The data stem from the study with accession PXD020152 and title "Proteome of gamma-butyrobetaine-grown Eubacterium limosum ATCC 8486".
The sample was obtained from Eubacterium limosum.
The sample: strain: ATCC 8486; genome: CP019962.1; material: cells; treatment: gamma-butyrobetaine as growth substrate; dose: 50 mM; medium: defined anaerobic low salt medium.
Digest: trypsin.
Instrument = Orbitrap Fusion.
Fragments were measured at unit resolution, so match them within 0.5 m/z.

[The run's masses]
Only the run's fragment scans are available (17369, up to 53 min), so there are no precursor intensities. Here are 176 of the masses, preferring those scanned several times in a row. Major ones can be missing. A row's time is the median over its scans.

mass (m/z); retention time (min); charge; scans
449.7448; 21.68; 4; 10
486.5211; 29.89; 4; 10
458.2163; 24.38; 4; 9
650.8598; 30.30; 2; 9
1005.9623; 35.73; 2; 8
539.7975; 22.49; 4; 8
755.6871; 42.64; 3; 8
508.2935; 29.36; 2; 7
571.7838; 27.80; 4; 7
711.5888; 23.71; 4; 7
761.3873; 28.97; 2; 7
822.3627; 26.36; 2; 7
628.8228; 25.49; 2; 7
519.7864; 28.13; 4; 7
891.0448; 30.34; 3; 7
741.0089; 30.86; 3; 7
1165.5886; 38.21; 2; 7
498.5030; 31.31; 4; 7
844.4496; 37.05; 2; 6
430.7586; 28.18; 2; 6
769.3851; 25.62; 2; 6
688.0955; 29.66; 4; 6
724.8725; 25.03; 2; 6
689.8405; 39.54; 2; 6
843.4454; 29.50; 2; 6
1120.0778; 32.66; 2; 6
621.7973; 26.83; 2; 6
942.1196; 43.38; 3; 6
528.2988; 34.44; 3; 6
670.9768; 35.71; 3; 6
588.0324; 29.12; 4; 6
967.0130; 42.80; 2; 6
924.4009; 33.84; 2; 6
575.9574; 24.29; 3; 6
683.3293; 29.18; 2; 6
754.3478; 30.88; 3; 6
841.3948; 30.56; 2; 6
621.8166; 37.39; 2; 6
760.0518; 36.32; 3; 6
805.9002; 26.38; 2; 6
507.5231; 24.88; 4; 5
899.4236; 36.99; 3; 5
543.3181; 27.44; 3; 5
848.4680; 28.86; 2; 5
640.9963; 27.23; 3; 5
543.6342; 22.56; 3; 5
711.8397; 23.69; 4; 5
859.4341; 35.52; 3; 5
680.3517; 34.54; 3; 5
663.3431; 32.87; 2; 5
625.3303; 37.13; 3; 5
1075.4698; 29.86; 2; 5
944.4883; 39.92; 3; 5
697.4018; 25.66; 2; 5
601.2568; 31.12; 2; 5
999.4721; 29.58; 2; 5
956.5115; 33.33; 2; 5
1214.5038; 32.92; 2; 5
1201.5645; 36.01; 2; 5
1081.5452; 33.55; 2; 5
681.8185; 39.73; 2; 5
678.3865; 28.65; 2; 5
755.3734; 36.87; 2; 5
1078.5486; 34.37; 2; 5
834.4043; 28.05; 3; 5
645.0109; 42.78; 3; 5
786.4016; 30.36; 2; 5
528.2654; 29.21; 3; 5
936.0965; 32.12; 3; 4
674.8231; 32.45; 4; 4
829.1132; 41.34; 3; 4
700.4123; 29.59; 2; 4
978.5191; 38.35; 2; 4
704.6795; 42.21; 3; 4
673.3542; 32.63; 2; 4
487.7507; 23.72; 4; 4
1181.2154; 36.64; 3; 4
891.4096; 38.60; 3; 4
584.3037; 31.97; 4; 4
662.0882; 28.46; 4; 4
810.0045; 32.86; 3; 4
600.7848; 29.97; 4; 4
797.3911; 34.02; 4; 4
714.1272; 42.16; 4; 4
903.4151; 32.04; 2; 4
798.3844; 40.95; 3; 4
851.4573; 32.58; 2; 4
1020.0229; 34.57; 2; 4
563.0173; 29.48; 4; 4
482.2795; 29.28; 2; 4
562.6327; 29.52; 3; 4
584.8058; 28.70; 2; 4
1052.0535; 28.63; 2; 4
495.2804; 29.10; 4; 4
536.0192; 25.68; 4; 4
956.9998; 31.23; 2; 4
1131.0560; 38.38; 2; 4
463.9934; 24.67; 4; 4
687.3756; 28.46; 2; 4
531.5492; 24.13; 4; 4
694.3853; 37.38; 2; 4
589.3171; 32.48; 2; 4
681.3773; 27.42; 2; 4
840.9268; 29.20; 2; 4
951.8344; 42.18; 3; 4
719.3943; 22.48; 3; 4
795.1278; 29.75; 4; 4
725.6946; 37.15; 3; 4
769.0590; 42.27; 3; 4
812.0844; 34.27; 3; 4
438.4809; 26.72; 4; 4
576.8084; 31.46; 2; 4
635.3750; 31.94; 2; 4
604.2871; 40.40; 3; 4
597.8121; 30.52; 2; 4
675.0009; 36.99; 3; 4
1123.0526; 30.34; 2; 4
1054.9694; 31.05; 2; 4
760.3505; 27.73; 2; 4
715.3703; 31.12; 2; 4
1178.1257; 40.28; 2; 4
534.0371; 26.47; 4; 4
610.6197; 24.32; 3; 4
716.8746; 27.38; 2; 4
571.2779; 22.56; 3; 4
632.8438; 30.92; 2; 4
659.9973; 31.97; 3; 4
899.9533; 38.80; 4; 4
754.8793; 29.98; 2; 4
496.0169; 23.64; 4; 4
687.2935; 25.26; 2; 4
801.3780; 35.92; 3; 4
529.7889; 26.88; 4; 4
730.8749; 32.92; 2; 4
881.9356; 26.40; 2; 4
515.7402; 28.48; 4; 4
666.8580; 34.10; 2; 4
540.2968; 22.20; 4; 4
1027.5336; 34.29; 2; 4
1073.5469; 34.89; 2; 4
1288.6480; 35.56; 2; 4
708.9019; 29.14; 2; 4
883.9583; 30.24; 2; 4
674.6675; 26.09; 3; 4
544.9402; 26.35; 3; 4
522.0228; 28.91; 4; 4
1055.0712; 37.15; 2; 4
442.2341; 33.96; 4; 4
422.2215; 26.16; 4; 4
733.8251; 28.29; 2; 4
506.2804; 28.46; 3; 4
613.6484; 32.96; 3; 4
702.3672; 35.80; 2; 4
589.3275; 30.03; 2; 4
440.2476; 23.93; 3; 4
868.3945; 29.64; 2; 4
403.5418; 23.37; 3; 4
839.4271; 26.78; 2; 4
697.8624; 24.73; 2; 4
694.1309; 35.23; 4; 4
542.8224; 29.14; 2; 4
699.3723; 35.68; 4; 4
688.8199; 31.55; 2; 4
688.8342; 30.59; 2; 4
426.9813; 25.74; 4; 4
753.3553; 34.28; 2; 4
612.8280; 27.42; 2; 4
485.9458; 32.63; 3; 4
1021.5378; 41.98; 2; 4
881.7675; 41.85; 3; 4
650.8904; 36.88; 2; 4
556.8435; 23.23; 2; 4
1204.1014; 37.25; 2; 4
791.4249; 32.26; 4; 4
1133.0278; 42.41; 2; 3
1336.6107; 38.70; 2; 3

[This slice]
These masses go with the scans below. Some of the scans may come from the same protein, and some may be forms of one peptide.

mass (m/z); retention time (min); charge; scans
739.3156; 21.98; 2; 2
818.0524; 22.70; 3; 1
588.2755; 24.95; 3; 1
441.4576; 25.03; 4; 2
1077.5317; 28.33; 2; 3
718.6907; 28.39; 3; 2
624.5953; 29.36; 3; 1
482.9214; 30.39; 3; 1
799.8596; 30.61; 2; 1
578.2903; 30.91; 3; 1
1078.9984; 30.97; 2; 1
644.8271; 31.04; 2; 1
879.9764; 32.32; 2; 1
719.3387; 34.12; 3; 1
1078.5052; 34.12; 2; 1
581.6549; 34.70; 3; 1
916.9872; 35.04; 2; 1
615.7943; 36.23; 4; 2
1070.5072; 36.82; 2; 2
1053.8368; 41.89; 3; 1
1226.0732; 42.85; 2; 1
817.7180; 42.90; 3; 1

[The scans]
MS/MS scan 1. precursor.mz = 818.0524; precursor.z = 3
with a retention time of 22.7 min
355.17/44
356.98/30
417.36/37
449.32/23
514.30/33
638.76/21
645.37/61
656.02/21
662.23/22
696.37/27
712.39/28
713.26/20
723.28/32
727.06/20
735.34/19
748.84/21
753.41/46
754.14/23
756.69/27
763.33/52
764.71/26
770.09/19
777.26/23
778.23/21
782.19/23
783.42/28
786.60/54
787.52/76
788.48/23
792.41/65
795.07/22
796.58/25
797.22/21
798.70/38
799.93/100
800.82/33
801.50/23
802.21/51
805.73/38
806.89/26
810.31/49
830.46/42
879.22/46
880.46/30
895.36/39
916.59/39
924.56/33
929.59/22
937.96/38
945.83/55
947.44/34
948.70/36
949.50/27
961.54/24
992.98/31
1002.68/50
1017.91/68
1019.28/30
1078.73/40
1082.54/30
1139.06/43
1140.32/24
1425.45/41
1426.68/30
Best match: DYGLLGDNVFDTDFSFDLEIR at M+1
Confidence in the match: almost certain
Explained peaks:
  417.36 y3
  645.37 y5
  792.41 y6
  879.22 y7
  802.21 y13^2
  945.83 y16^2
  449.32 b4
  947.44 b9
  656.02 b12^2
  1425.45 b13
  830.46 b15^2
  961.54 b17^2
  1017.91 b18^2
  1082.54 b19^2
  1139.06 b20^2

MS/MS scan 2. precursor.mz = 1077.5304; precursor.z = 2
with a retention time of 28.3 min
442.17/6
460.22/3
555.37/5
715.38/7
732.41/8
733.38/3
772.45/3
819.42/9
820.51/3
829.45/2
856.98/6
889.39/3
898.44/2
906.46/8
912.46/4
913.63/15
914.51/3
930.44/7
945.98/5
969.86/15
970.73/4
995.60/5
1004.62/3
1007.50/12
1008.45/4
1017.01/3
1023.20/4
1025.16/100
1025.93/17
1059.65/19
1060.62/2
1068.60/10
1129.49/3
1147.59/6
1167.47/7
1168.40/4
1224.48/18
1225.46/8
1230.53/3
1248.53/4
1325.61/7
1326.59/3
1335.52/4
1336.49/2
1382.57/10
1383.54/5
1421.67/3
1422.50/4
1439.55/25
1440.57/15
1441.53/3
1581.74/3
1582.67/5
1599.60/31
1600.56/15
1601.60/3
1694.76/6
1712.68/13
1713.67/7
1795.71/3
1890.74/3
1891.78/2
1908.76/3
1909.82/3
Best match: SQILLC(cam)GGTGC(cam)TSSGSQTLVK
Confidence in the match: almost certain
Explained peaks:
  460.22 y4
  732.41 y7
  819.42 y8
  906.46 y9
  1007.50 y10
  1167.47 y11
  1224.48 y12
  1325.61 y13
  1382.57 y14
  1439.55 y15
  1599.60 y16
  1712.68 y17
  856.98 y17^2
  913.63 y18^2
  969.86 y19^2
  555.37 b5
  772.45 b7
  829.45 b8
  930.44 b9
  1147.59 b11
  1248.53 b12
  1335.52 b13
  1422.50 b14
  1795.71 b18
  1908.76 b19
  889.39 y9-NH3
  1421.67 y15-H2O
  1581.74 y16-H2O
  1582.67 y16-NH3
  1025.16 y20-H2O^2
  912.46 b9-H2O
  1129.49 b11-H2O
  1230.53 b12-H2O
  1890.74 b19-H2O
  1068.60 precursor-H2O^2
  733.38 y7 iso1
  820.51 y8 iso1
  1008.45 y10 iso1
  1168.40 y11 iso1
  1225.46 y12 iso1
  1326.59 y13 iso1
  1336.49 b13 iso1
  1383.54 y14 iso1
  1440.57 y15 iso1
  1600.56 y16 iso1
  1713.67 y17 iso1
  1909.82 b19 iso1

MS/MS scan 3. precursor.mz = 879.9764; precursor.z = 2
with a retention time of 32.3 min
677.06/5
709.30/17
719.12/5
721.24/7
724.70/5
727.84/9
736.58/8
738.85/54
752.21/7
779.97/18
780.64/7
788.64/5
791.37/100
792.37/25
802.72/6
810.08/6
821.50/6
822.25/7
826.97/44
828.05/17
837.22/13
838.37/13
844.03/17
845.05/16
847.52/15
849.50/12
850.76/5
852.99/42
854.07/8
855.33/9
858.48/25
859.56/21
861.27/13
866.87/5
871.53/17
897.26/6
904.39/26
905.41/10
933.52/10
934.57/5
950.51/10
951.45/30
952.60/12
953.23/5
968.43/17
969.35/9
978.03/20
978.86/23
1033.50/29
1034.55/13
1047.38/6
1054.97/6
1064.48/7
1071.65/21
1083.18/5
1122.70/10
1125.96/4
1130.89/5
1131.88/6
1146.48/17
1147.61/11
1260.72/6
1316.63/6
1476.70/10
Best match: INNTGLLEIPM(ox)GTTLR
Confidence in the match: highly likely
Explained peaks:
  791.37 y7
  904.39 y8
  1033.50 y9
  1146.48 y10
  1316.63 y12
  855.33 b8
  968.43 b9
  837.22 b8-H2O
  950.51 b9-H2O
  951.45 b9-NH3
  1047.38 b10-H2O
  709.30 b7-NH3 or y13^2
  792.37 y7 iso1
  905.41 y8 iso1
  952.60 b9-NH3 iso1
  969.35 b9 iso1
  1034.55 y9 iso1
  1147.61 y10 iso1

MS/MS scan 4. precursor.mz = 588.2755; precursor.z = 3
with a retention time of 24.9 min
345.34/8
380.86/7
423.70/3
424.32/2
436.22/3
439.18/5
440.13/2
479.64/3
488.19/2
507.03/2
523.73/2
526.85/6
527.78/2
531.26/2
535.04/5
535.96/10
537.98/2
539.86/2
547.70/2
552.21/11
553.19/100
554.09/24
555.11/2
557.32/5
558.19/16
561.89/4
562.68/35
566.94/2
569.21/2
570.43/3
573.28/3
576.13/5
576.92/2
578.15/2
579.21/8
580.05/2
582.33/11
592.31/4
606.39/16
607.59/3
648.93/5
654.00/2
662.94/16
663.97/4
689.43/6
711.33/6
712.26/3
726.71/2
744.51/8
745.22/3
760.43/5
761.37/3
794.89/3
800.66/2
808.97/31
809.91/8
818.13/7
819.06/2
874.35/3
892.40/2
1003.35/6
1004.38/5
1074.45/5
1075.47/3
Best match: YFRDEYEAHIYEK
Confidence in the match: almost certain
Explained peaks:
  552.21 y4
  689.43 y5
  760.43 y6
  380.86 y6^2
  526.85 y8^2
  648.93 y10^2
  711.33 b5
  874.35 b6
  1003.35 b7
  1074.45 b8
  537.98 b8^2
  606.39 b9^2
  662.94 b10^2
  744.51 b11^2
  808.97 b12^2
  712.26 b5 iso1
  1075.47 b8 iso1

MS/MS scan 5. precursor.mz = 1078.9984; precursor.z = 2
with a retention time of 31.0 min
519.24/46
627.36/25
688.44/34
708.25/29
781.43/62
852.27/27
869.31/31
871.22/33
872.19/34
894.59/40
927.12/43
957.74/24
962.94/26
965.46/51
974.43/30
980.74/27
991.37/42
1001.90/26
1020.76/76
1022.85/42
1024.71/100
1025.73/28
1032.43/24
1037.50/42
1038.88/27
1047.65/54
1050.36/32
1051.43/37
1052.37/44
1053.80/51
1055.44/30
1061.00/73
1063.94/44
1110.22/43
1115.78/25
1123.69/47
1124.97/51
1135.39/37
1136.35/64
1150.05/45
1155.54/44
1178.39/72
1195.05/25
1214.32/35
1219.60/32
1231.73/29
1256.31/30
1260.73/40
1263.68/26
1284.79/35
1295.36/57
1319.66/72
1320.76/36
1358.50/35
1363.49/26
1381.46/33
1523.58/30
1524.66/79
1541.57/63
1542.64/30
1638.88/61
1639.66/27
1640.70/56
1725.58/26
Best match: LGAGAFVC(cam)GEETALM(ox)N(deam)SVEGK
Confidence in the match: highly likely
Explained peaks:
  519.24 y5
  781.43 y7
  965.46 y9
  1381.46 y13
  1541.57 y14
  1640.70 y15
  1263.68 b13
  1523.58 b15
  1638.88 b16
  1725.58 b17
  1363.49 y13-H2O
  894.59 y8 or y16^2
  1542.64 y14 iso1

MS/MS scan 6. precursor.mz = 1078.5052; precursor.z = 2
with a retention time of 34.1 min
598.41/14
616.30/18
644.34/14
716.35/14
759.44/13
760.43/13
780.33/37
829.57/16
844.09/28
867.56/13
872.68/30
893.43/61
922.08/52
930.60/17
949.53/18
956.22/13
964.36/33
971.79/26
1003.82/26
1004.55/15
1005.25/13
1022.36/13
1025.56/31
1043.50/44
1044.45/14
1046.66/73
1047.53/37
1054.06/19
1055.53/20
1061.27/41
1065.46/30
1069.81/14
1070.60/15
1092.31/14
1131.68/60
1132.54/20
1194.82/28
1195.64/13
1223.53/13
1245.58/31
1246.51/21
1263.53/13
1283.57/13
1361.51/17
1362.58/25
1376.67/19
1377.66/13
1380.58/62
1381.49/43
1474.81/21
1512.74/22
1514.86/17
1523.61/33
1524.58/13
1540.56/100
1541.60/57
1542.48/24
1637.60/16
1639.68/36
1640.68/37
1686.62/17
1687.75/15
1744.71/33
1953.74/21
Best match: LGAGAFVC(cam)GEETALM(ox)NSVEGK
Confidence in the match: almost certain
Explained peaks:
  780.33 y7
  893.43 y8
  964.36 y9
  1065.46 y10
  1380.58 y13
  1540.56 y14
  1639.68 y15
  616.30 b7
  1263.53 b13
  1376.67 b14
  1523.61 b15
  1637.60 b16
  1362.58 y13-H2O
  1245.58 b13-H2O
  1246.51 b13-H2O iso1
  1377.66 b14 iso1
  1381.49 y13 iso1
  1524.58 b15 iso1
  1541.60 y14 iso1
  1640.68 y15 iso1

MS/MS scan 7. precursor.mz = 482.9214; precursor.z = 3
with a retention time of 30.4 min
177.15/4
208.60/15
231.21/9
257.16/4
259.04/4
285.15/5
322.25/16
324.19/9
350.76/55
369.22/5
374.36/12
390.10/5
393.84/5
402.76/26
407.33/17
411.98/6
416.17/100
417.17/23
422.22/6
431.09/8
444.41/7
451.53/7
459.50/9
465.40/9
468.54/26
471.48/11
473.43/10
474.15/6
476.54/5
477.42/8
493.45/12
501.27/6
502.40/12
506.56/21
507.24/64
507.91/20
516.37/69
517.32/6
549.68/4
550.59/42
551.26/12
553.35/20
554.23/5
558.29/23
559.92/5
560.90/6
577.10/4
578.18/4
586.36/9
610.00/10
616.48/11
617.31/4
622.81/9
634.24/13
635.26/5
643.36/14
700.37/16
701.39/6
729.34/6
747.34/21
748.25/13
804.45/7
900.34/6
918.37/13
Best match: EVIYEIGGGIPN(deam)GK
Confidence in the match: highly likely
Explained peaks:
  416.17 y4
  208.60 y4^2
  586.36 y6
  643.36 y7
  322.25 y7^2
  700.37 y8
  350.76 y8^2
  407.33 y9^2
  553.35 y11^2
  610.00 y12^2
  634.24 b5
  747.34 b6
  804.45 b7
  402.76 b7^2
  431.09 b8^2
  918.37 b9
  516.37 b10^2
  324.19 b3-H2O
  729.34 b6-H2O
  422.22 b8-H2O^2
  507.24 b10-H2O^2
  417.17 y4 iso1
  635.26 b5 iso1
  701.39 y8 iso1
  748.25 b6 iso1

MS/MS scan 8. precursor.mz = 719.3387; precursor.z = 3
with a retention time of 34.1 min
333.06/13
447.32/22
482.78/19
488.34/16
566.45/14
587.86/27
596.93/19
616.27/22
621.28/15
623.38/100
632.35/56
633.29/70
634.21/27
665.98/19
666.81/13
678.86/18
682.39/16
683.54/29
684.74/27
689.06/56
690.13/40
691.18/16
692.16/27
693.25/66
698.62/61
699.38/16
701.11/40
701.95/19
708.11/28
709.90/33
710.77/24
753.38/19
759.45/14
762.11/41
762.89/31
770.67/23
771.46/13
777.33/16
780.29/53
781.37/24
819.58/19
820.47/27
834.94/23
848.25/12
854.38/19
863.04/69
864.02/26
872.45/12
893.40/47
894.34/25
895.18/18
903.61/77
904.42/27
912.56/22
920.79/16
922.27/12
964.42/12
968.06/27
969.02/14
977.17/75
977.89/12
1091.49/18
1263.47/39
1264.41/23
The same neutral mass as scan 6, at another charge and at about the same time. The peaks in common include that scan's b7, b13, y7, y8 and y9.
Best match: LGAGAFVC(cam)GEETALM(ox)NSVEGK
Confidence in the match: almost certain
Explained peaks:
  333.06 y3
  633.29 y6
  780.29 y7
  893.40 y8
  447.32 y8^2
  964.42 y9
  482.78 y9^2
  770.67 y14^2
  820.47 y15^2
  616.27 b7
  1091.49 b11
  596.93 b12^2
  1263.47 b13
  632.35 b13^2
  689.06 b14^2
  819.58 b16^2
  863.04 b17^2
  912.56 b18^2
  977.17 b19^2
  587.86 b12-H2O^2
  623.38 b13-H2O^2
  753.38 b15-H2O^2
  903.61 b18-H2O^2
  968.06 b19-H2O^2
  634.21 y6 iso1
  781.37 y7 iso1
  894.34 y8 iso1
  1264.41 b13 iso1

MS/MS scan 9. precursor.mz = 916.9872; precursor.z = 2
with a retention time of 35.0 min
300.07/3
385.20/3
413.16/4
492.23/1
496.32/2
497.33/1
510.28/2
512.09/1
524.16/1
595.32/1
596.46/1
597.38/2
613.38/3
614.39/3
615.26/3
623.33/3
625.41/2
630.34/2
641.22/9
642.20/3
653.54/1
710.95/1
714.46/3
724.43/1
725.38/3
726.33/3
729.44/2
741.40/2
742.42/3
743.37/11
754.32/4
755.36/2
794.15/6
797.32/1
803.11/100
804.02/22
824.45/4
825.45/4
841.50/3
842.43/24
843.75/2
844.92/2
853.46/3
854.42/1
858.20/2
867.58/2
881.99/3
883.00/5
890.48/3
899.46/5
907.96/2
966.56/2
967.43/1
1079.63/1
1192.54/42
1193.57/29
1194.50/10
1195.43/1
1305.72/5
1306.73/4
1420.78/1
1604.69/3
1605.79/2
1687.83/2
Best match: VEPSDIPELVEEHLVK
Confidence in the match: almost certain
Explained peaks:
  754.32 y6
  853.46 y7
  1192.54 y10
  1305.72 y11
  1604.69 y14
  803.11 y14^2
  413.16 b4
  641.22 b6
  623.33 b6-H2O
  385.20 a4
  613.38 a6
  642.20 b6 iso1
  755.36 y6 iso1
  854.42 y7 iso1
  1193.57 y10 iso1
  1306.73 y11 iso1
  1605.79 y14 iso1

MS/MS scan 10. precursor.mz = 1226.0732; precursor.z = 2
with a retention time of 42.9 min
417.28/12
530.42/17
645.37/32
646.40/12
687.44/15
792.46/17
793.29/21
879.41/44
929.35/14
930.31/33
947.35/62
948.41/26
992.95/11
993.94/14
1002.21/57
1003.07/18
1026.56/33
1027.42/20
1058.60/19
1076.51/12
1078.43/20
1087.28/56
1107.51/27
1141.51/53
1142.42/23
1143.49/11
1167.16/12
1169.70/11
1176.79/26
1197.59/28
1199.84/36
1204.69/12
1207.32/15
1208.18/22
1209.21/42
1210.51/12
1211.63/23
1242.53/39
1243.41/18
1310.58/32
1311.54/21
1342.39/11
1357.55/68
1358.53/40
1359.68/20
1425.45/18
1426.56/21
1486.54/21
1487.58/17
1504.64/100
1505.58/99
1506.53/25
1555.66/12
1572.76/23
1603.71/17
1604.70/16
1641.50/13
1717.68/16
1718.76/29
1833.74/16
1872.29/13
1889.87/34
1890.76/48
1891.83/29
Best match: DYGLLGDNVFDTDFSFDLEIR
Confidence in the match: almost certain
Explained peaks:
  417.28 y3
  530.42 y4
  645.37 y5
  792.46 y6
  879.41 y7
  1026.56 y8
  1141.51 y9
  1242.53 y10
  1357.55 y11
  1504.64 y12
  1603.71 y13
  1717.68 y14
  1889.87 y16
  1002.21 y17^2
  1058.60 y18^2
  1087.28 y19^2
  947.35 b9
  1310.58 b12
  1425.45 b13
  1572.76 b14
  1486.54 y12-H2O
  793.29 y13-H2O^2
  992.95 y17-H2O^2
  929.35 b9-H2O
  930.31 b9-NH3
  1076.51 b10-H2O
  1555.66 b14-NH3
  646.40 y5 iso1
  948.41 b9 iso1
  1027.42 y8 iso1
  1142.42 y9 iso1
  1243.41 y10 iso1
  1311.54 b12 iso1
  1358.53 y11 iso1
  1505.58 y12 iso1
  1604.70 y13 iso1
  1890.76 y16 iso1

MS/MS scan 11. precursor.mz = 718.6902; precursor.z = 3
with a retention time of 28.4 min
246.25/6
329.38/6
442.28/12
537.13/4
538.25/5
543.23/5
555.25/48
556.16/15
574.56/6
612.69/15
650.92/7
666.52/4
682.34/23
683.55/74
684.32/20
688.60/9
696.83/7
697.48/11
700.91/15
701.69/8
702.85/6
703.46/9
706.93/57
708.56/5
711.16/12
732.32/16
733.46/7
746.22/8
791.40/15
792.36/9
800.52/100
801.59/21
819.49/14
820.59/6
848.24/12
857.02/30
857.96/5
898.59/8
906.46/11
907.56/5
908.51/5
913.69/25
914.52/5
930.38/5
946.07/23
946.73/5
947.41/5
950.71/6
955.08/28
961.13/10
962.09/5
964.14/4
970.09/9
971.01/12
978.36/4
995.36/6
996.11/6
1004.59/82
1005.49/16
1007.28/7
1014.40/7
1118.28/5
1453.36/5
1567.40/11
Same neutral mass as scan 2, at another charge and at about the same time. Recurring here: scan 2's b5, b9, y7, y8, y9, y17^2, y18^2 and y19^2.
Best match: SQILLC(cam)GGTGC(cam)TSSGSQTLVK
Confidence in the match: almost certain
Explained peaks:
  246.25 y2
  732.32 y7
  819.49 y8
  906.46 y9
  612.69 y12^2
  800.52 y16^2
  857.02 y17^2
  913.69 y18^2
  970.09 y19^2
  442.28 b4
  555.25 b5
  930.38 b9
  574.56 b11^2
  898.59 b18^2
  955.08 b19^2
  1004.59 b20^2
  791.40 y16-H2O^2
  961.13 y19-H2O^2
  538.25 b5-NH3
  697.48 b6-H2O
  946.07 b19-H2O^2
  995.36 b20-H2O^2
  848.24 b17^2 or y17-H2O^2
  556.16 b5 iso1
  733.46 y7 iso1
  820.59 y8 iso1
  907.56 y9 iso1

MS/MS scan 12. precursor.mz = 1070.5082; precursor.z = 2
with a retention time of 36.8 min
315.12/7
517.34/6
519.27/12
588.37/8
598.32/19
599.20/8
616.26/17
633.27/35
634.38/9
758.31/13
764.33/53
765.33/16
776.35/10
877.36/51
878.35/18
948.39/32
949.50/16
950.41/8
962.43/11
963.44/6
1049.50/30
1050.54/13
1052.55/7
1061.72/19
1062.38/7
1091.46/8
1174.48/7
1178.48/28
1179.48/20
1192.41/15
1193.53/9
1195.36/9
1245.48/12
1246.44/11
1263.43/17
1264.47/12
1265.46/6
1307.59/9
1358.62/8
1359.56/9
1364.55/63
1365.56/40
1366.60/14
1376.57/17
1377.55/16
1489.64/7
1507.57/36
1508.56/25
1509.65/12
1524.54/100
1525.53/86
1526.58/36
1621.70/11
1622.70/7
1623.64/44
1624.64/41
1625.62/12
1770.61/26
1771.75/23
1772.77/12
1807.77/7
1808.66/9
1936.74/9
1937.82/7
Compared with scan 8, this peptide measures about 15.99 Da lighter. Recurring here: scan 8's b7, b11, b13 and y6. Moved by the same mass: that scan's y7 to 764.33, y8 to 877.36, y9 to 948.39.
Best match: LGAGAFVC(cam)GEETALMNSVEGK
Confidence in the match: almost certain
Explained peaks:
  519.27 y5
  633.27 y6
  764.33 y7
  877.36 y8
  948.39 y9
  1049.50 y10
  1178.48 y11
  1307.59 y12
  1364.55 y13
  1524.54 y14
  1623.64 y15
  1770.61 y16
  517.34 b6
  616.26 b7
  776.35 b8
  962.43 b10
  1091.46 b11
  1192.41 b12
  1263.43 b13
  1376.57 b14
  1507.57 b15
  1621.70 b16
  1807.77 b18
  1936.74 b19
  315.12 y3-H2O
  598.32 b7-H2O
  758.31 b8-H2O
  1174.48 b12-H2O
  1245.48 b13-H2O
  1358.62 b14-H2O
  1489.64 b15-H2O
  1061.72 precursor-H2O^2
  1062.38 precursor-NH3^2
  599.20 b7-H2O iso1
  634.38 y6 iso1
  765.33 y7 iso1
  878.35 y8 iso1
  949.50 y9 iso1
  963.44 b10 iso1
  1050.54 y10 iso1
  1179.48 y11 iso1
  1193.53 b12 iso1
  1246.44 b13-H2O iso1
  1264.47 b13 iso1
  1365.56 y13 iso1
  1377.55 b14 iso1
  1508.56 b15 iso1
  1525.53 y14 iso1
  1622.70 b16 iso1
  1624.64 y15 iso1
  1771.75 y16 iso1
  1808.66 b18 iso1
  1937.82 b19 iso1

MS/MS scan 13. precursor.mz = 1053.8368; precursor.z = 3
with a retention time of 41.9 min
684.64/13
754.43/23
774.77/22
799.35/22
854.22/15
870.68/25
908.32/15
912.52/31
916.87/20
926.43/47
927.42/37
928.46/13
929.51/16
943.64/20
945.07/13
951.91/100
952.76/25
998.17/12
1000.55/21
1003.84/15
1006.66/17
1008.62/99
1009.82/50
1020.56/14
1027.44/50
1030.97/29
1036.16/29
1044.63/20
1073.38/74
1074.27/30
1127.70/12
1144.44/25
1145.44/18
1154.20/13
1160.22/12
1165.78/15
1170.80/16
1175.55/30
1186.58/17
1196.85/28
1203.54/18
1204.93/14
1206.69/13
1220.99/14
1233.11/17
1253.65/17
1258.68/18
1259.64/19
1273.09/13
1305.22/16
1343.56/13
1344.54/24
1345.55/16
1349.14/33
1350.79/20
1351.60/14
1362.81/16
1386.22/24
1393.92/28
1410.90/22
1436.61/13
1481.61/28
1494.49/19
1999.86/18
Best match: IALANC(cam)GVIDPEDIEEYIAFDGYMALEK
Confidence in the match: highly likely
Explained peaks:
  754.43 y6
  926.43 y8
  1073.38 y9
  1144.44 y10
  799.35 b8
  912.52 b9
  1027.44 b10
  1253.65 b12
  1481.61 b14
  870.68 b16^2
  951.91 b17^2
  1008.62 b18^2
  1203.54 b22^2
  1350.79 b24^2
  1386.22 b25^2
  908.32 y8-H2O
  945.07 y16-H2O^2
  1074.27 y9 iso1
  1145.44 y10 iso1

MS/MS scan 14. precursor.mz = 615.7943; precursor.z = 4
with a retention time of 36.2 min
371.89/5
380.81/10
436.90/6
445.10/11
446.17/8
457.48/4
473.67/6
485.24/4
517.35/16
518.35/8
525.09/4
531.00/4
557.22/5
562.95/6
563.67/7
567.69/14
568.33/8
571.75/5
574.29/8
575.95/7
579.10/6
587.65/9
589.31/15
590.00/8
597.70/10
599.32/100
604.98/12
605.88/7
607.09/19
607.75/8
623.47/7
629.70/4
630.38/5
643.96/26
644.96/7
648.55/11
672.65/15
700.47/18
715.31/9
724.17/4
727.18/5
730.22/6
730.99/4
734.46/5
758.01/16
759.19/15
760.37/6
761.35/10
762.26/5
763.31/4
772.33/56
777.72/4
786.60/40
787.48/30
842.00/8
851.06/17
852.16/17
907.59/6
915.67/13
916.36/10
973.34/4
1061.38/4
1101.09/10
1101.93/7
Best match: IC(cam)DGQGEEGDIERLEELAEGIK
Confidence in the match: almost certain
Explained peaks:
  517.35 y5
  630.38 y6
  643.96 y11^2
  700.47 y12^2
  758.01 y13^2
  786.60 y14^2
  851.06 y15^2
  915.67 y16^2
  672.65 y18^3
  574.29 b5
  1061.38 b10
  587.65 b11^2
  916.36 b16^2
  1101.09 b20^2
  557.22 b5-NH3

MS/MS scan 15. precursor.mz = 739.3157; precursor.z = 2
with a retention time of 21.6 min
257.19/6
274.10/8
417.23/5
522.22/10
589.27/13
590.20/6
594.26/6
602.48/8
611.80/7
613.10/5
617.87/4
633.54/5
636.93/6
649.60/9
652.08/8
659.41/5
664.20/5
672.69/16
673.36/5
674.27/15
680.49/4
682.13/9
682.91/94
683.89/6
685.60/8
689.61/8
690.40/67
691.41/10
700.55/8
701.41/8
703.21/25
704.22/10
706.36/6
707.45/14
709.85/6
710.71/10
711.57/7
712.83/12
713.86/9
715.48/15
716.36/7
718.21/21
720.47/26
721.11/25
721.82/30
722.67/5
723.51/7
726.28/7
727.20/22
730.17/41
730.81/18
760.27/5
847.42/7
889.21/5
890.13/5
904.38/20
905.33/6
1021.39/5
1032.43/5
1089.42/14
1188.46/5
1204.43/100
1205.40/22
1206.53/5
Best match: IC(cam)DGQGEEGDIER
Confidence in the match: almost certain
Explained peaks:
  417.23 y3
  589.27 y5
  718.21 y6
  847.42 y7
  904.38 y8
  1032.43 y9
  1089.42 y10
  1204.43 y11
  682.91 y12^2
  274.10 b2
  760.27 b7
  889.21 b8
  613.10 b6-H2O
  730.17 precursor-H2O^2
  590.20 y5 iso1
  905.33 y8 iso1
  1205.40 y11 iso1

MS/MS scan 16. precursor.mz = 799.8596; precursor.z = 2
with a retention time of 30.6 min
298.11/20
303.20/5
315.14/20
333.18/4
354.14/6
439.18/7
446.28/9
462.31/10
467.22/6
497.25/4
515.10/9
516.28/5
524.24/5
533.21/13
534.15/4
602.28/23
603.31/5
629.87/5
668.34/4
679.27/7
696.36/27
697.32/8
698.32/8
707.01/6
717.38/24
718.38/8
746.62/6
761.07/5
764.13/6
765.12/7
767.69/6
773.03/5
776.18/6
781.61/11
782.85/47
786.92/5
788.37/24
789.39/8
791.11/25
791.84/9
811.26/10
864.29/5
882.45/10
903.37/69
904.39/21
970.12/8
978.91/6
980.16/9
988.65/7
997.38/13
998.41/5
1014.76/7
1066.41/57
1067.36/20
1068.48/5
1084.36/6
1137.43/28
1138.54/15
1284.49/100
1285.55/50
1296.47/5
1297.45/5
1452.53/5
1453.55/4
Best match: WQFAYN(deam)ADSPDGVK
Confidence in the match: almost certain
Explained peaks:
  303.20 y3
  602.28 y6
  717.38 y7
  788.37 y8
  903.37 y9
  1066.41 y10
  1137.43 y11
  1284.49 y12
  707.01 y13^2
  315.14 b2
  462.31 b3
  533.21 b4
  696.36 b5
  811.26 b6
  882.45 b7
  997.38 b8
  1084.36 b9
  1296.47 b11
  1452.53 b13
  497.25 y5-H2O
  298.11 b2-NH3
  679.27 b5-NH3
  864.29 b7-H2O
  668.34 a5
  515.10 b4-H2O or y5
  791.11 precursor-H2O^2
  791.84 precursor-NH3^2
  534.15 b4 iso1
  603.31 y6 iso1
  697.32 b5 iso1
  718.38 y7 iso1
  789.39 y8 iso1
  904.39 y9 iso1
  998.41 b8 iso1
  1138.54 y11 iso1
  1285.55 y12 iso1
  1453.55 b13 iso1

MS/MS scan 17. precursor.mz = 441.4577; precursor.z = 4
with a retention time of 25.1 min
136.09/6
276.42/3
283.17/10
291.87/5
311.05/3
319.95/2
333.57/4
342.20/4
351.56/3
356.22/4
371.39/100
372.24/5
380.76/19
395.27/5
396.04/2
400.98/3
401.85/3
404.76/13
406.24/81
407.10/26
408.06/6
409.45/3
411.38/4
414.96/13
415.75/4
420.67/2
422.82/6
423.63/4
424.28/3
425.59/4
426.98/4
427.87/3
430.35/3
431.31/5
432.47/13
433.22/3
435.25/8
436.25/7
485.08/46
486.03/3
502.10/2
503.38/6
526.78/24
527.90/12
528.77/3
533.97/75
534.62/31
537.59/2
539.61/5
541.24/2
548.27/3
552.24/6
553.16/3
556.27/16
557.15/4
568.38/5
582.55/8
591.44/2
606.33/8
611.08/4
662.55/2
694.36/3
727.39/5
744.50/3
The same neutral mass as scan 4, in a different charge state and at about the same time. Shared peaks include that scan's y4, y6^2 and y8^2.
Best match: YFRDEYEAHIYEK
Confidence in the match: almost certain
Explained peaks:
  552.24 y4
  380.76 y6^2
  526.78 y8^2
  485.08 y11^3
  533.97 y12^3
  311.05 b2
  404.76 b9^3
  283.17 a2

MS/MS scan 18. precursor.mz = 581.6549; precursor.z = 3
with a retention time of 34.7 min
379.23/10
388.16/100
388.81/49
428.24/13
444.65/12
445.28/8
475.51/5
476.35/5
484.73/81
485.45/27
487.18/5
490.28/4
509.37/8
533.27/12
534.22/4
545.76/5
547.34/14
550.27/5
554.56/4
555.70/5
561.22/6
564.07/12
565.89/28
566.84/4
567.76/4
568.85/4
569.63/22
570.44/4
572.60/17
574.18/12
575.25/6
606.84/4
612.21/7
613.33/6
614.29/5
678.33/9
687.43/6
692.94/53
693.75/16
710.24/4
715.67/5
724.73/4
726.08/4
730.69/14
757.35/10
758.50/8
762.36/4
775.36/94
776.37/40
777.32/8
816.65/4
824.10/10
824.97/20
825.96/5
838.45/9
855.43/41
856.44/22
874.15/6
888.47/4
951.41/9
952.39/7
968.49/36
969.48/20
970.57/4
Relative to scan 3, the neutral mass is about 16.00 Da lighter. The peaks in common include scan 3's b8 and b9. Moved by the same mass: scan 3's y7 to 775.36, y8 to 888.47.
Best match: INNTGLLEIPMGTTLR
Confidence in the match: almost certain
Explained peaks:
  490.28 y4
  547.34 y5
  678.33 y6
  775.36 y7
  388.16 y7^2
  888.47 y8
  444.65 y8^2
  509.37 y9^2
  565.89 y10^2
  855.43 b8
  428.24 b8^2
  968.49 b9
  484.73 b9^2
  533.27 b10^2
  757.35 y7-H2O
  776.37 y7 iso1
  856.44 b8 iso1
  969.48 b9 iso1

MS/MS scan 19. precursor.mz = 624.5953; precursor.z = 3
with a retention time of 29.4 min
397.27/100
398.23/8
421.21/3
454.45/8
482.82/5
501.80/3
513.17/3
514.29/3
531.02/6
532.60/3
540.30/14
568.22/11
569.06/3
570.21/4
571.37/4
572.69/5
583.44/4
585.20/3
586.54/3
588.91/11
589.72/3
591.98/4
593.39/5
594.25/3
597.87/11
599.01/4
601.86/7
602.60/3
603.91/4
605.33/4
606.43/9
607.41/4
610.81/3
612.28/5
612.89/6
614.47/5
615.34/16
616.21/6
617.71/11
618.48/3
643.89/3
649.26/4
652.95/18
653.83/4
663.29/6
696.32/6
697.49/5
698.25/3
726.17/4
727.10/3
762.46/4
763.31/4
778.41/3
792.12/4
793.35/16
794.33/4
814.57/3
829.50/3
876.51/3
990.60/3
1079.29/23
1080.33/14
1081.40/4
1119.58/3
Best match: FVAC(cam)NADEGDPGAFMDR
Confidence in the match: almost certain
Explained peaks:
  421.21 y3
  568.22 y4
  696.32 y6
  793.35 y7
  397.27 y7^2
  605.33 y11^2
  663.29 b6
  1079.29 b10
  540.30 b10^2
  588.91 b11^2
  617.71 b12^2
  652.95 b13^2
  454.45 b8^2 or y8^2
  569.06 y4 iso1
  794.33 y7 iso1
  1080.33 b10 iso1

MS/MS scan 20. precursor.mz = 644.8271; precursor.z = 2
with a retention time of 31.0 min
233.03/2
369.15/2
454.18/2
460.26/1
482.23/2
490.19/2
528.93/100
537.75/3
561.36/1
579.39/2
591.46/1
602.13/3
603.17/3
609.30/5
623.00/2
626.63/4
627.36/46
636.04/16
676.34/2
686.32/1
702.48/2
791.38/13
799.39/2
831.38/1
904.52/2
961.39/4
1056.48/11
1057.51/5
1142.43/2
Best match: MTPQEVIDEVK
Confidence in the match: almost certain
Explained peaks:
  490.19 y4
  1056.48 y9
  528.93 y9^2
  233.03 b2
  686.32 b6
  799.39 b7
  636.04 precursor-H2O^2
  1057.51 y9 iso1

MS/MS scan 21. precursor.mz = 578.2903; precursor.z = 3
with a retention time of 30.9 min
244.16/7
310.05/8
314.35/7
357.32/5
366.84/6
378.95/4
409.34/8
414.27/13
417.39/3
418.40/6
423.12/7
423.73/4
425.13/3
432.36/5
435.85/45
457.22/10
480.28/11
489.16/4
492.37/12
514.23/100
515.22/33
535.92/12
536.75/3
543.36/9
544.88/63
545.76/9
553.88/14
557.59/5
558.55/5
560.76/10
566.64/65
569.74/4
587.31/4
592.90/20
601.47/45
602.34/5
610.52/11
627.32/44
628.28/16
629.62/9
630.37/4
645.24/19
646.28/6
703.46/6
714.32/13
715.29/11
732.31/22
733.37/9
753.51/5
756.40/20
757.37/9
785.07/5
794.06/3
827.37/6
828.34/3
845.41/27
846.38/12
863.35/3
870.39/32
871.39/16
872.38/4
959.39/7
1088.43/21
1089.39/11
Best match: EGEHPLSINELGFYK
Confidence in the match: almost certain
Explained peaks:
  310.05 y2
  457.22 y3
  514.23 y4
  627.32 y5
  314.35 y5^2
  756.40 y6
  870.39 y7
  435.85 y7^2
  492.37 y8^2
  535.92 y9^2
  863.35 b8
  432.36 b8^2
  489.16 b9^2
  553.88 b10^2
  610.52 b11^2
  645.24 b6-H2O
  732.31 b7-H2O
  845.41 b8-H2O
  959.39 b9-H2O
  480.28 b9-H2O^2
  1088.43 b10-H2O
  544.88 b10-H2O^2
  601.47 b11-H2O^2
  515.22 y4 iso1
  628.28 y5 iso1
  646.28 b6-H2O iso1
  733.37 b7-H2O iso1
  757.37 y6 iso1
  846.38 b8-H2O iso1
  871.39 y7 iso1
  1089.39 b10-H2O iso1

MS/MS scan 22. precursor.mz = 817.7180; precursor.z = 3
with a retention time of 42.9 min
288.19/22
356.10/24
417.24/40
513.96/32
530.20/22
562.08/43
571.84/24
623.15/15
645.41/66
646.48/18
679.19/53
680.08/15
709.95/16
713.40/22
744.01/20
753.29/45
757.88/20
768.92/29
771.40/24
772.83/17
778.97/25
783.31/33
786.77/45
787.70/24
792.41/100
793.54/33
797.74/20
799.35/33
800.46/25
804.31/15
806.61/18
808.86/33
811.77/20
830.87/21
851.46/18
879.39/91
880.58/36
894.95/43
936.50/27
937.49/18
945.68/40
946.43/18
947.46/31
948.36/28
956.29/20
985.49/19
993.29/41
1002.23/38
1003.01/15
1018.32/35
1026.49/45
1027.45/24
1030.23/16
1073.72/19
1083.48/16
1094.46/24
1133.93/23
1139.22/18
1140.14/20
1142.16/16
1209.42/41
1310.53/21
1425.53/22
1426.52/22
Same neutral mass as scan 10, in a different charge state and at about the same time. The peaks in common include that scan's b13, y3, y4, y5, y6, y7, y8 and y17^2.
Best match: DYGLLGDNVFDTDFSFDLEIR
Confidence in the match: almost certain
Explained peaks:
  288.19 y2
  417.24 y3
  530.20 y4
  645.41 y5
  792.41 y6
  879.39 y7
  1026.49 y8
  513.96 y8^2
  679.19 y11^2
  753.29 y12^2
  945.68 y16^2
  1002.23 y17^2
  947.46 b9
  1094.46 b10
  1209.42 b11
  1310.53 b12
  1425.53 b13
  713.40 b13^2
  786.77 b14^2
  1018.32 b18^2
  1139.22 b20^2
  744.01 y12-H2O^2
  936.50 y16-H2O^2
  894.95 b16-H2O^2
  811.77 precursor-H2O^3
  646.48 y5 iso1
  793.54 y6 iso1
  880.58 y7 iso1
  1027.45 y8 iso1
  1426.52 b13 iso1

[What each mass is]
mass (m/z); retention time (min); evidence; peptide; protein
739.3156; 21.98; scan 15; IC(cam)DGQGEEGDIER; NADH dehydrogenase (A0AAC9QUJ7)
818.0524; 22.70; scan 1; DYGLLGDNVFDTDFSFDLEIR at M+1; NADH dehydrogenase (A0AAC9QUJ7)
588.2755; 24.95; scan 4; YFRDEYEAHIYEK; NADH dehydrogenase (A0AAC9QUJ7)
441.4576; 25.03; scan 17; YFRDEYEAHIYEK; NADH dehydrogenase (A0AAC9QUJ7)
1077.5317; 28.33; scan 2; SQILLC(cam)GGTGC(cam)TSSGSQTLVK; NADH dehydrogenase (A0AAC9QUJ7)
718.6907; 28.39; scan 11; SQILLC(cam)GGTGC(cam)TSSGSQTLVK; NADH dehydrogenase (A0AAC9QUJ7)
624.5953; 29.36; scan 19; FVAC(cam)NADEGDPGAFMDR; NADH dehydrogenase (A0AAC9QUJ7)
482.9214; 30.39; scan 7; EVIYEIGGGIPN(deam)GK; NADH dehydrogenase (A0AAC9QUJ7)
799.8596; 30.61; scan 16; WQFAYN(deam)ADSPDGVK; NADH dehydrogenase (A0AAC9QUJ7)
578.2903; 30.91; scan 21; EGEHPLSINELGFYK; NADH dehydrogenase (A0AAC9QUJ7)
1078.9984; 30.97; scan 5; LGAGAFVC(cam)GEETALM(ox)N(deam)SVEGK; NADH dehydrogenase (A0AAC9QUJ7)
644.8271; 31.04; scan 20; MTPQEVIDEVK; NADH dehydrogenase (A0AAC9QUJ7)
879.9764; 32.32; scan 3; INNTGLLEIPM(ox)GTTLR; NADH dehydrogenase (A0AAC9QUJ7)
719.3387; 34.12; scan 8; LGAGAFVC(cam)GEETALM(ox)NSVEGK; NADH dehydrogenase (A0AAC9QUJ7)
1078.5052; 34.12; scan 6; LGAGAFVC(cam)GEETALM(ox)NSVEGK; NADH dehydrogenase (A0AAC9QUJ7)
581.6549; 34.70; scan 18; INNTGLLEIPMGTTLR; NADH dehydrogenase (A0AAC9QUJ7)
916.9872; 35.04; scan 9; VEPSDIPELVEEHLVK; NADH dehydrogenase (A0AAC9QUJ7)
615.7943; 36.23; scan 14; IC(cam)DGQGEEGDIERLEELAEGIK; NADH dehydrogenase (A0AAC9QUJ7)
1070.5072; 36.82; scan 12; LGAGAFVC(cam)GEETALMNSVEGK; NADH dehydrogenase (A0AAC9QUJ7)
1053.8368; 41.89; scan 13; IALANC(cam)GVIDPEDIEEYIAFDGYMALEK; NADH dehydrogenase (A0AAC9QUJ7)
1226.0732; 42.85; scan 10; DYGLLGDNVFDTDFSFDLEIR; NADH dehydrogenase (A0AAC9QUJ7)
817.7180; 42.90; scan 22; DYGLLGDNVFDTDFSFDLEIR; NADH dehydrogenase (A0AAC9QUJ7)

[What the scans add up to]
- Scans 1, 2, 3, 4, 5, 6, 7, 8, 9, 10, 11, 12, 13, 14, 15, 16, 17, 18, 19, 20, 21 and 22: 14 peptides of NADH dehydrogenase (B2M23_11930, A0AAC9QUJ7). These scans cover residues 6-26, 70-85, 99-113, 118-145, 150-160, 178-208, 258-299, 362-391, 477-498 and 519-531 of its 599 residues.